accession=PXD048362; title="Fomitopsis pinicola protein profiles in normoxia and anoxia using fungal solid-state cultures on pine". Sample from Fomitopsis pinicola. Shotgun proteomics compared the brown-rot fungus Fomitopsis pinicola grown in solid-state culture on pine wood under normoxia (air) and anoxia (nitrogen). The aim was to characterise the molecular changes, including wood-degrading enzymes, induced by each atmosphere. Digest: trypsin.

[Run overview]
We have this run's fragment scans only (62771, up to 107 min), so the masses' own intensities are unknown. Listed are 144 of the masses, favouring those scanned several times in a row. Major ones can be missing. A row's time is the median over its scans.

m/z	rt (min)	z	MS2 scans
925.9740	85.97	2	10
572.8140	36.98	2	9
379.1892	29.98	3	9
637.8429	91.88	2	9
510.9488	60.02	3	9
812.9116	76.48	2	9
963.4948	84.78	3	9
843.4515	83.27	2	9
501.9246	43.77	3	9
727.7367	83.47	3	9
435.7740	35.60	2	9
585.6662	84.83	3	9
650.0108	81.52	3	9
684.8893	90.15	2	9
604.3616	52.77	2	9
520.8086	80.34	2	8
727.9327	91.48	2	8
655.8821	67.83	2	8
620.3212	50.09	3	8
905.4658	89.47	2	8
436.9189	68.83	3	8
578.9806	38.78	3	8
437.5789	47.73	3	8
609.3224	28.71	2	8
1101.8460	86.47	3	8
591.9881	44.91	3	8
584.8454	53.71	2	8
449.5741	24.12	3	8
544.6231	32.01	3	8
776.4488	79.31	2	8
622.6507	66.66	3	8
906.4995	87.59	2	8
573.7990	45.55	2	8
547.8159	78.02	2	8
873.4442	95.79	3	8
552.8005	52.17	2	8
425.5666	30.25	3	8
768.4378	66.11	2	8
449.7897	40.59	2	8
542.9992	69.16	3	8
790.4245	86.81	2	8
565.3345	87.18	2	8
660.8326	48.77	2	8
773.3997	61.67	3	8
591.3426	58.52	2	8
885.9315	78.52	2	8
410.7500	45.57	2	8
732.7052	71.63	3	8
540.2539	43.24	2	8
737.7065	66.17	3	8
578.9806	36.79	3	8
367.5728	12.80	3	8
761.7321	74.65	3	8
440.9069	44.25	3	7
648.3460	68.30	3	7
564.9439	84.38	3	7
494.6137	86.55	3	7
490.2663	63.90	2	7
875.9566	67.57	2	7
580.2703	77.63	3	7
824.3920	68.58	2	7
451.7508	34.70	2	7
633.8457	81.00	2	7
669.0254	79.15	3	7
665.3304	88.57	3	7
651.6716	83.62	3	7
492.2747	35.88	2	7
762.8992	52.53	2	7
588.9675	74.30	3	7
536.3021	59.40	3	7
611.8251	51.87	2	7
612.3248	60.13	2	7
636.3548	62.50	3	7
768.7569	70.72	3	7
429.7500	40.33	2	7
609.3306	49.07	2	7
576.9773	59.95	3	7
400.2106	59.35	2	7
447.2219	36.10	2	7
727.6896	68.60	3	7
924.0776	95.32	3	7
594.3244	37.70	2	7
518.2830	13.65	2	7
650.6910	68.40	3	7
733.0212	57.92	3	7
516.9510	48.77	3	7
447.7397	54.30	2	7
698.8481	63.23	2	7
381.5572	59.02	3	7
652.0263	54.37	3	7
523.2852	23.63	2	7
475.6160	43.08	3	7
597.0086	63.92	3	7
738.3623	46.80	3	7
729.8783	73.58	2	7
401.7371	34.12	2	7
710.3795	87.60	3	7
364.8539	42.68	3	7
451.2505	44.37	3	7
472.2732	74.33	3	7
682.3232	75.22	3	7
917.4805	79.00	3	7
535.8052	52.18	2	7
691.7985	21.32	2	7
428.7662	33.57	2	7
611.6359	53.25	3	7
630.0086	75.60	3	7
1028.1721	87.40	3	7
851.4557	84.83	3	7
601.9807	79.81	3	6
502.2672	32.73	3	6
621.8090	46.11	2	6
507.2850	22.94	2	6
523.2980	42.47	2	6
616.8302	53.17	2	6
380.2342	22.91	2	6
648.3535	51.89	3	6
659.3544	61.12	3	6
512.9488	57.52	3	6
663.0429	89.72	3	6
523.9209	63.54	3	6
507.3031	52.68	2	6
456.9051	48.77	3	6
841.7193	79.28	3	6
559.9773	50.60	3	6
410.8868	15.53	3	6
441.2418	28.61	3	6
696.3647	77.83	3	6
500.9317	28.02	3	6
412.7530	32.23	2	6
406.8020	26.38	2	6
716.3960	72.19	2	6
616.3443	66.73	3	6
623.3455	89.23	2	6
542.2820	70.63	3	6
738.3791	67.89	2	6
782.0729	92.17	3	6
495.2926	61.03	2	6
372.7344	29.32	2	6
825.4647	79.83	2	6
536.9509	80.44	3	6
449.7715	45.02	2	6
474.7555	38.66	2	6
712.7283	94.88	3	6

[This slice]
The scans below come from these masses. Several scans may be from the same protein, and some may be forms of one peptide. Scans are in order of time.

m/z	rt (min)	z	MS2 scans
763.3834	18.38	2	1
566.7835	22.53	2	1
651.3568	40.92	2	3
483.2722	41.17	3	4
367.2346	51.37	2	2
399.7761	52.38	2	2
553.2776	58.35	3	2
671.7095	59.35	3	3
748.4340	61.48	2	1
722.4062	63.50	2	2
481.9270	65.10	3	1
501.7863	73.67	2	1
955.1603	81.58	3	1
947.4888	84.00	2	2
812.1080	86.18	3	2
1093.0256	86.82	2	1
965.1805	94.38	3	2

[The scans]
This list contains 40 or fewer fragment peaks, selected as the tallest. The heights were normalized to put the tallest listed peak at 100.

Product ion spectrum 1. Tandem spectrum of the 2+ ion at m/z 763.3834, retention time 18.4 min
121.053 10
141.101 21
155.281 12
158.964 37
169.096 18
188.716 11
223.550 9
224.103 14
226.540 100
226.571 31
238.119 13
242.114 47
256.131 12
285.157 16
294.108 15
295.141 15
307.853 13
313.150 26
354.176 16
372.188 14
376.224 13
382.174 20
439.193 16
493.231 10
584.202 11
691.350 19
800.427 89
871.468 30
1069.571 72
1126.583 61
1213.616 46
Best match: SGPASGPTAPANAAAASK (probable, 90%)
Protein: PCI domain-containing protein (FOMPIDRAFT_1025401, S8DZ00, Fomitopsis schrenkii)
Fragment annotation: PA-CO internal = 141.101, PA internal = 169.096, b3-H2O = 224.103, PAS-H2O internal = 238.119, b3 = 242.114, PAS internal = 256.131, a4 = 285.157, b4-H2O = 295.141, b4 = 313.150, APAN internal = 354.176, y4 = 376.224, b5-H2O = 382.174, b6-H2O = 439.193, y16^2+ = 691.350, y9 = 800.427, y10 = 871.468, y12 = 1069.571, y13 = 1126.583, y14 = 1213.616

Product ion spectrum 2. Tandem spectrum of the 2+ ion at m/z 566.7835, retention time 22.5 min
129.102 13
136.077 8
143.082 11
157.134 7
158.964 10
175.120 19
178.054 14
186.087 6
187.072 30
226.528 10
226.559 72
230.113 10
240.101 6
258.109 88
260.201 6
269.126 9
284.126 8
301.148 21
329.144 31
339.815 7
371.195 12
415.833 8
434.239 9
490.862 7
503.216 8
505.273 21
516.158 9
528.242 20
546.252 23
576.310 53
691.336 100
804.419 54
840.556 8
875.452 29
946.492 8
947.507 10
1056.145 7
Best match: ADAALDAASTAR (confident, 99%)
Protein: PCI domain-containing protein (FOMPIDRAFT_1025401, S8DZ00, Fomitopsis schrenkii)
Fragment annotation: AA internal = 143.082, y1 = 175.120, b2 = 187.072, a3 = 230.113, b3-H2O = 240.101, b3 = 258.109, a4 = 301.148, b4 = 329.144, DAAL internal = 371.195, y4 = 434.239, y5 = 505.273, y6 = 576.310, y7 = 691.336, y8 = 804.419, y9 = 875.452, y10 = 946.492

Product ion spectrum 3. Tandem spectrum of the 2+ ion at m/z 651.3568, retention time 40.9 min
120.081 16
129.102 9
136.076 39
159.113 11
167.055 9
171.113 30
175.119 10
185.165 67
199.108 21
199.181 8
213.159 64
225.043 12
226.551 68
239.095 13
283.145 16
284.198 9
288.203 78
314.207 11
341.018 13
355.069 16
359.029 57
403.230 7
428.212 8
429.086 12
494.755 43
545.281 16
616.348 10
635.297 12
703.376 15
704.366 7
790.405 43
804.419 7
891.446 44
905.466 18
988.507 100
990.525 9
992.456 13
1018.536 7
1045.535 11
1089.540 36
Best match: LVTPTSSNVDLR (confident, 99%)
Protein: T-complex protein 1 subunit delta (FOMPIDRAFT_1132484, S8DW79, Fomitopsis schrenkii)
Fragment annotation: TP-CO internal = 171.113, y1 = 175.119, a2 = 185.165, TP internal = 199.108, b2 = 213.159, y2 = 288.203, b3 = 314.207, y3 = 403.230, y9^2+ = 494.755, y10^2+ = 545.281, y5 = 616.348, y6 = 703.376, y7 = 790.405, y8 = 891.446, y9 = 988.507, y10 = 1089.540

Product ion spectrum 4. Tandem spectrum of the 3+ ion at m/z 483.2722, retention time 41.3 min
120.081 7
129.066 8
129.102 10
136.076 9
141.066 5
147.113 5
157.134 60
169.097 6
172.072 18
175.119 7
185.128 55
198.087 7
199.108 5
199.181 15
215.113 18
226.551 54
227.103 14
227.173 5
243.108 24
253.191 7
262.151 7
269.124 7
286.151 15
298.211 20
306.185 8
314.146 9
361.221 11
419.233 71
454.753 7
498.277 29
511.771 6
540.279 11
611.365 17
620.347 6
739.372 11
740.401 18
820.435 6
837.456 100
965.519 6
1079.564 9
Best match: ALIAGGGAPEIHVSR (confident, 99%)
Protein: T-complex protein 1 subunit delta (FOMPIDRAFT_1132484, S8DW79, Fomitopsis schrenkii)
Fragment annotation: AG internal = 129.066, a2 = 157.134, AP internal = 169.097, GGG internal = 172.072, y1 = 175.119, b2 = 185.128, PE-CO internal = 199.108, LI-CO internal = 199.181, PE internal = 227.103, LI internal = 227.173, AGGG internal = 243.108, y2 = 262.151, b3 = 298.211, y5^2+ = 306.185, y3 = 361.221, y7^2+ = 419.233, y8^2+ = 454.753, y4 = 498.277, y10^2+ = 511.771, y11^2+ = 540.279, y5 = 611.365, y6 = 740.401, y7-NH3 = 820.435, b10 = 837.456, y9 = 965.519, y11 = 1079.564

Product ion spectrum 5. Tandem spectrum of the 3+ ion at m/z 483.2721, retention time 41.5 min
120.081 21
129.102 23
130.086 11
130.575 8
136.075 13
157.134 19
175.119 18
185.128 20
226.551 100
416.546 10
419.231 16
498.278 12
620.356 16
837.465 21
Same precursor as scan 4 and at about the same time. Shared peaks include that scan's b2, y1, y4 and y7^2+.
Best match: ALIAGGGAPEIHVSR (probable, 90%)
Protein: T-complex protein 1 subunit delta (FOMPIDRAFT_1132484, S8DW79, Fomitopsis schrenkii)
Fragment annotation: a2 = 157.134, y1 = 175.119, b2 = 185.128, y7^2+ = 419.231, y4 = 498.278, y7 = 837.465

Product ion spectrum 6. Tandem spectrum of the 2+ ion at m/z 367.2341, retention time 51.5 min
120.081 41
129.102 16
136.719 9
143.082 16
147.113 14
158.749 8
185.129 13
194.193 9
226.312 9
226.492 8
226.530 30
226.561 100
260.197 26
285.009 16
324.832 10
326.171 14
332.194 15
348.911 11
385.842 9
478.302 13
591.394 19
Best match: AALAFLK (likely, 80%)
Protein: PCI domain-containing protein (FOMPIDRAFT_1025401, S8DZ00, Fomitopsis schrenkii), if the peptide is right
Fragment annotation: Imm-F = 120.081, y1-H2O = 129.102, b2 = 143.082, y1 = 147.113, y2 = 260.197, y4 = 478.302

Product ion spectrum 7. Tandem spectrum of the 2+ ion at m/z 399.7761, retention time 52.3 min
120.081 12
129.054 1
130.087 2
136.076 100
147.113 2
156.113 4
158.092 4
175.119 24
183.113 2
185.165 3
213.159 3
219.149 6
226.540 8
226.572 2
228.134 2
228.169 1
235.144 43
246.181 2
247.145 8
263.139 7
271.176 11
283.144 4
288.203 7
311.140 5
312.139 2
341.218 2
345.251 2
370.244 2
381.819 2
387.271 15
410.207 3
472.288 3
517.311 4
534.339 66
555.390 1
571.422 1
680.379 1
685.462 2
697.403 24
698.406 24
Best match: LNILVVK (probable, 90%)
Protein: T-complex protein 1 subunit delta (FOMPIDRAFT_1132484, S8DW79, Fomitopsis schrenkii)
Fragment annotation: y1-NH3 = 130.087, y1 = 147.113, b2 = 228.134, y2-H2O = 228.169, y2 = 246.181, b3 = 341.218, y3 = 345.251, y5 = 571.422, y6 = 685.462

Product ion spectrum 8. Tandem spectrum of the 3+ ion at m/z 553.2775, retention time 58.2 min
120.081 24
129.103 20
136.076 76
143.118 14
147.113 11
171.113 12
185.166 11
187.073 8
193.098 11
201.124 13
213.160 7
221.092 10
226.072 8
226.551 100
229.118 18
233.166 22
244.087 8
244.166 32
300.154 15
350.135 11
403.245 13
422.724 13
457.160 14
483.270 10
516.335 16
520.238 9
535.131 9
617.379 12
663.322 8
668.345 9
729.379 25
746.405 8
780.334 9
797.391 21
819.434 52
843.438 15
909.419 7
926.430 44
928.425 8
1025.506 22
Best match: LGYADLVEEANHAGAK (confident, 99%)
Protein: T-complex protein 1 subunit delta (FOMPIDRAFT_1132484, S8DW79, Fomitopsis schrenkii)
Fragment annotation: y1-H2O = 129.103, Imm-Y = 136.076, a2 = 143.118, y1 = 147.113, b2 = 171.113, y2-NH3 = 201.124, ADL internal = 300.154, YAD internal = 350.135, y5 = 483.270, b5 = 520.238, y7 = 668.345, y8 = 797.391, b8-H2O = 843.438, y9-NH3 = 909.419, y9 = 926.430, y10 = 1025.506

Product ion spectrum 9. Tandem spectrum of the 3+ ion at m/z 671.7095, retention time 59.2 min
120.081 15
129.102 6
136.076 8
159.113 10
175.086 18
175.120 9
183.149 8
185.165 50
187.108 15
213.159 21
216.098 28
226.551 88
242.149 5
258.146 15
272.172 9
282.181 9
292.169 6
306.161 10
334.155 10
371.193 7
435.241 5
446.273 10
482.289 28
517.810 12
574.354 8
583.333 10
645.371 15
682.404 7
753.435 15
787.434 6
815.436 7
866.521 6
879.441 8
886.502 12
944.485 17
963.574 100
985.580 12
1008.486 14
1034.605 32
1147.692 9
Best match: IVSQYSSTLAPIAVHAVTR (confident, 99%)
Protein: T-complex protein 1 subunit delta (FOMPIDRAFT_1132484, S8DW79, Fomitopsis schrenkii)
Fragment annotation: Imm-Y = 136.076, VS-CO internal = 159.113, y1 = 175.120, a2 = 185.165, VS internal = 187.108, b2 = 213.159, SQ internal = 216.098, b3-H2O = 282.181, y5^2+ = 292.169, y4 = 446.273, y9^2+ = 482.289, y10^2+ = 517.810, y11^2+ = 574.354, y5 = 583.333, y6 = 682.404, y7 = 753.435, y8 = 866.521, y9 = 963.574, y10 = 1034.605, y11 = 1147.692

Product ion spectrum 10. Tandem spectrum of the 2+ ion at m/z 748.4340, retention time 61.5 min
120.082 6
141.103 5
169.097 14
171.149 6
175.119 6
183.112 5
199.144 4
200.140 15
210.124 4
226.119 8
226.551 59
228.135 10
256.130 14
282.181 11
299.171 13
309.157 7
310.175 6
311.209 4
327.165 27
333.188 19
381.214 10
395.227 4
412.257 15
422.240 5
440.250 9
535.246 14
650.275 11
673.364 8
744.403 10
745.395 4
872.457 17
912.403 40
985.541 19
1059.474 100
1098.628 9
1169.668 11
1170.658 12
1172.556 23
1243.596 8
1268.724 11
Best match: QVVALIQAGEIQAR (confident, 99%)
Protein: PCI domain-containing protein (FOMPIDRAFT_1025401, S8DZ00, Fomitopsis schrenkii)
Fragment annotation: y1 = 175.119, a2 = 200.140, b2-H2O = 210.124, b2 = 228.135, b3-NH3 = 310.175, b4-NH3 = 381.214, y6 = 673.364, y7 = 744.403, y8 = 872.457, y9 = 985.541, y10 = 1098.628, y11 = 1169.668, y12 = 1268.724

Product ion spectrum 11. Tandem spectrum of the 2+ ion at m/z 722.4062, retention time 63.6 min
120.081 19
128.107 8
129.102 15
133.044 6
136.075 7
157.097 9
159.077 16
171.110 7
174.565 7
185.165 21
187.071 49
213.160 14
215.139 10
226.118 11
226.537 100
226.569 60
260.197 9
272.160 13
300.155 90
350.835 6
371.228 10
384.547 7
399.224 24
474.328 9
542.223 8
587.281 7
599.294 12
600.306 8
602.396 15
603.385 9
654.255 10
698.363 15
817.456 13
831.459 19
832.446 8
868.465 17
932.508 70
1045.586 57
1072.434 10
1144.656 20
Best match: GELVITNDGATILK (confident, 99%)
Protein: T-complex protein 1 subunit delta (FOMPIDRAFT_1132484, S8DW79, Fomitopsis schrenkii)
Fragment annotation: y1-H2O = 129.102, a2 = 159.077, LV-CO internal = 185.165, b2 = 187.071, LV internal = 213.160, IT internal = 215.139, y2 = 260.197, a3 = 272.160, b3 = 300.155, a4 = 371.228, b4 = 399.224, y4 = 474.328, y8 = 831.459, y9 = 932.508, y10 = 1045.586, y11 = 1144.656
Probable co-eluting peptide: FDGVHGNETDPQGIVFGYGR, charge 3, m/z 722.34; its peaks: y5 = 599.294, y6 = 698.363, y8 = 868.465, b10 = 1072.434

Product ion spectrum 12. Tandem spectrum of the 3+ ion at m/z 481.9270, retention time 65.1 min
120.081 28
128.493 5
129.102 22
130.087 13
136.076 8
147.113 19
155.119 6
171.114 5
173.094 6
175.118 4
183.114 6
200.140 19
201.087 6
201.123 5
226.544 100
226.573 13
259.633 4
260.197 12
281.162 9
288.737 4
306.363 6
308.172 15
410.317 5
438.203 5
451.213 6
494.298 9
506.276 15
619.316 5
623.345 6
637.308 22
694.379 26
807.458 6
Best match: GIHPTMIAESFLK (confident, 99%)
Protein: T-complex protein 1 subunit delta (FOMPIDRAFT_1132484, S8DW79, Fomitopsis schrenkii)
Fragment annotation: Imm-F = 120.081, y1-H2O = 129.102, y1-NH3 = 130.087, y1 = 147.113, b2 = 171.114, AE-CO internal = 173.094, AE internal = 201.087, y2 = 260.197, b3 = 308.172, y4 = 494.298, b5 = 506.276, y5 = 623.345, b6 = 637.308, y6 = 694.379, y7 = 807.458

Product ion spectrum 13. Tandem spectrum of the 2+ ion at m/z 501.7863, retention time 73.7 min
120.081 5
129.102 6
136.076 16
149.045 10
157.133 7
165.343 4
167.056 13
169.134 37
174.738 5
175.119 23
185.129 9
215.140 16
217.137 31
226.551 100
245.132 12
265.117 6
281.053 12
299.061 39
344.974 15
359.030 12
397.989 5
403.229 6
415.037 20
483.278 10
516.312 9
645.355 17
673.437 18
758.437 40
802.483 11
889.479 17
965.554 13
Best match: LMLEILDR (confident, 99%)
Protein: PCI domain-containing protein (FOMPIDRAFT_1025401, S8DZ00, Fomitopsis schrenkii)
Fragment annotation: y1 = 175.119, a2 = 217.137, b2 = 245.132, y3 = 403.229, y4 = 516.312, y5 = 645.355, y6 = 758.437, y7 = 889.479

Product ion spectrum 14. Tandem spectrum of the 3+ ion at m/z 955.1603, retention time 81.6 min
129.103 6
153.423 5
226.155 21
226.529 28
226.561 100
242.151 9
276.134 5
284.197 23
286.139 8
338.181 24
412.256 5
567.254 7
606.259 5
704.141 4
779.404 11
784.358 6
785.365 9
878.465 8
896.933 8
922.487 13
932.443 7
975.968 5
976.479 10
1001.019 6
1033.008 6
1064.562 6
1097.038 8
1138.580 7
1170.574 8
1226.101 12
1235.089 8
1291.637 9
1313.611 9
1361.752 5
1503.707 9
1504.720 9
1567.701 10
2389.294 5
Best match: IGIIQFQLSAPKPDM[Oxidation]DNTVVINDYR (probable, 90%)
Protein: T-complex protein 1 subunit delta (FOMPIDRAFT_1132484, S8DW79, Fomitopsis schrenkii)
Fragment annotation: b3 = 284.197, y2 = 338.181, GIIQ internal = 412.256, y4 = 567.254, y6 = 779.404, y13^2+ = 784.358, y7 = 878.465, y15^2+ = 896.933, y16^2+ = 932.443, y17^2+ = 975.968, y13-CH4SO = 1503.707, y13-CH4SO iso1 = 1504.720, y13 = 1567.701

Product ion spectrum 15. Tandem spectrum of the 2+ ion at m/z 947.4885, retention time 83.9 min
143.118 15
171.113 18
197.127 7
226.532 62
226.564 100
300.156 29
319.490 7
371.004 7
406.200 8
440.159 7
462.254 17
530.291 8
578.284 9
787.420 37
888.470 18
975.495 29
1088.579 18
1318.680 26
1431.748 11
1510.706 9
Best match: AVEYLTEISTPIDLSDK (confident, 99%)
Protein: T-complex protein 1 subunit delta (FOMPIDRAFT_1132484, S8DW79, Fomitopsis schrenkii)
Fragment annotation: a2 = 143.118, b2 = 171.113, b3 = 300.156, EYL internal = 406.200, y4 = 462.254, y7 = 787.420, y8 = 888.470, y9 = 975.495, y10 = 1088.579, y12 = 1318.680, y13 = 1431.748

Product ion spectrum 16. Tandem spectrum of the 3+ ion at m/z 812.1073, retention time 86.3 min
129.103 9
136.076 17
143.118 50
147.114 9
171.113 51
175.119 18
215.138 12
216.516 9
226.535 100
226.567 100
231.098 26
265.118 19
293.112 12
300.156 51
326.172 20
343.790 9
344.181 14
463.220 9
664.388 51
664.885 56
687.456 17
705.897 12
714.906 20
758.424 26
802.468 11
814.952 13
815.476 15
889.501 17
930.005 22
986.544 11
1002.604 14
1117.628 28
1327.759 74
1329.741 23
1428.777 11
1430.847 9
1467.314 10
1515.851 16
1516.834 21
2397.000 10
Against scan 15, this peptide measures about 540.34 Da heavier. Recurring here: scan 15's b2 and b3. Moved by the same mass: scan 15's y4 to 1002.604 (y9 here), y7 to 1327.759 (y12 here), y8 to 1428.777 (y13 here), y9 to 1515.851 (y14 here).
Best match: AVEYLTEISTPIDLSDKSALLR (confident, 99%)
Protein: T-complex protein 1 subunit delta (FOMPIDRAFT_1132484, S8DW79, Fomitopsis schrenkii)
Fragment annotation: Imm-Y = 136.076, a2 = 143.118, b2 = 171.113, y1 = 175.119, LT internal = 215.138, TE internal = 231.098, EY-CO internal = 265.118, EY internal = 293.112, b3 = 300.156, PID internal = 326.172, LTE internal = 344.181, b4 = 463.220, y12^2+ = 664.388, y12^2+ iso1 = 664.885, y6 = 687.456, y13-H2O^2+ = 705.897, y13^2+ = 714.906, y14^2+ = 758.424, y7 = 802.468, y15^2+ = 814.952, y8 = 889.501, y17^2+ = 930.005, y18^2+ = 986.544, y9 = 1002.604, y10 = 1117.628, y12 = 1327.759, y13 = 1428.777, y14 = 1515.851

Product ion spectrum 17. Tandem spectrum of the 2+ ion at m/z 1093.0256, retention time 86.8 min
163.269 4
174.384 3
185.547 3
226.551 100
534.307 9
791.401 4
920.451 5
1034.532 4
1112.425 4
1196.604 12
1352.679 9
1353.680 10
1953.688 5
Best match: ILDDDNFGVYIEQEPYVR (probable, 90%)
Protein: PCI domain-containing protein (FOMPIDRAFT_1025401, S8DZ00, Fomitopsis schrenkii)
Fragment annotation: y4 = 534.307, y6 = 791.401, y7 = 920.451, y9 = 1196.604, y11 = 1352.679, y11 iso1 = 1353.680

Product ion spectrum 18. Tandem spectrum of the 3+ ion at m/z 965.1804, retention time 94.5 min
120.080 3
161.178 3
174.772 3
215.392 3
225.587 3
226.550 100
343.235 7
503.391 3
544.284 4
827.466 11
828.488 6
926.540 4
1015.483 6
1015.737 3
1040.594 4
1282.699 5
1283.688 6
Best match: VGGTIEDTELVEGVVLNQNVVIAAGGPSR (possible, 60%)
Protein: T-complex protein 1 subunit delta (FOMPIDRAFT_1132484, S8DW79, Fomitopsis schrenkii), if the peptide is right
Fragment annotation: y6 = 544.284, y9 = 827.466, y10 = 926.540, b10 = 1015.483, y11 = 1040.594, y13 = 1282.699

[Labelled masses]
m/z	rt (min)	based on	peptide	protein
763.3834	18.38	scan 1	SGPASGPTAPANAAAASK	PCI domain-containing protein (S8DZ00)
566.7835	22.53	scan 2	ADAALDAASTAR	PCI domain-containing protein (S8DZ00)
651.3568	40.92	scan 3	LVTPTSSNVDLR	T-complex protein 1 subunit delta (S8DW79)
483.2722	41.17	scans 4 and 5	ALIAGGGAPEIHVSR	T-complex protein 1 subunit delta (S8DW79)
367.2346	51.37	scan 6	AALAFLK (uncertain)	PCI domain-containing protein (S8DZ00), if the peptide is right
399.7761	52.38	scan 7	LNILVVK	T-complex protein 1 subunit delta (S8DW79)
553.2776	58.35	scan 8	LGYADLVEEANHAGAK	T-complex protein 1 subunit delta (S8DW79)
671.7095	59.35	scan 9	IVSQYSSTLAPIAVHAVTR	T-complex protein 1 subunit delta (S8DW79)
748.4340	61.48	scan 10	QVVALIQAGEIQAR	PCI domain-containing protein (S8DZ00)
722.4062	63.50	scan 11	GELVITNDGATILK	T-complex protein 1 subunit delta (S8DW79)
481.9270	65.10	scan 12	GIHPTMIAESFLK	T-complex protein 1 subunit delta (S8DW79)
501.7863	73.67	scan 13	LMLEILDR	PCI domain-containing protein (S8DZ00)
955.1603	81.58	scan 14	IGIIQFQLSAPKPDM[Oxidation]DNTVVINDYR	T-complex protein 1 subunit delta (S8DW79)
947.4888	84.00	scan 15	AVEYLTEISTPIDLSDK	T-complex protein 1 subunit delta (S8DW79)
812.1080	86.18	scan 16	AVEYLTEISTPIDLSDKSALLR	T-complex protein 1 subunit delta (S8DW79)
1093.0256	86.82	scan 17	ILDDDNFGVYIEQEPYVR	PCI domain-containing protein (S8DZ00)
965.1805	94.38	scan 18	VGGTIEDTELVEGVVLNQNVVIAAGGPSR (uncertain)	T-complex protein 1 subunit delta (S8DW79), if the peptide is right

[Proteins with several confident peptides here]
- Scans 1, 2, 10, 13 and 17: 5 peptides of PCI domain-containing protein (FOMPIDRAFT_1025401, S8DZ00, Fomitopsis schrenkii). These scans cover residues 133-162, 240-257, 270-277 and 333-346 of its 417 residues. Scan 6 may belong here too.
- Scans 3, 4, 5, 7, 8, 9, 11, 12, 14, 15 and 16: 10 peptides of T-complex protein 1 subunit delta (FOMPIDRAFT_1132484, S8DW79, Fomitopsis schrenkii). These scans cover residues 36-49, 97-109, 114-135, 147-177, 219-243, 293-299, 329-344 and 392-406 of its 511 residues. Scan 18 may belong here too.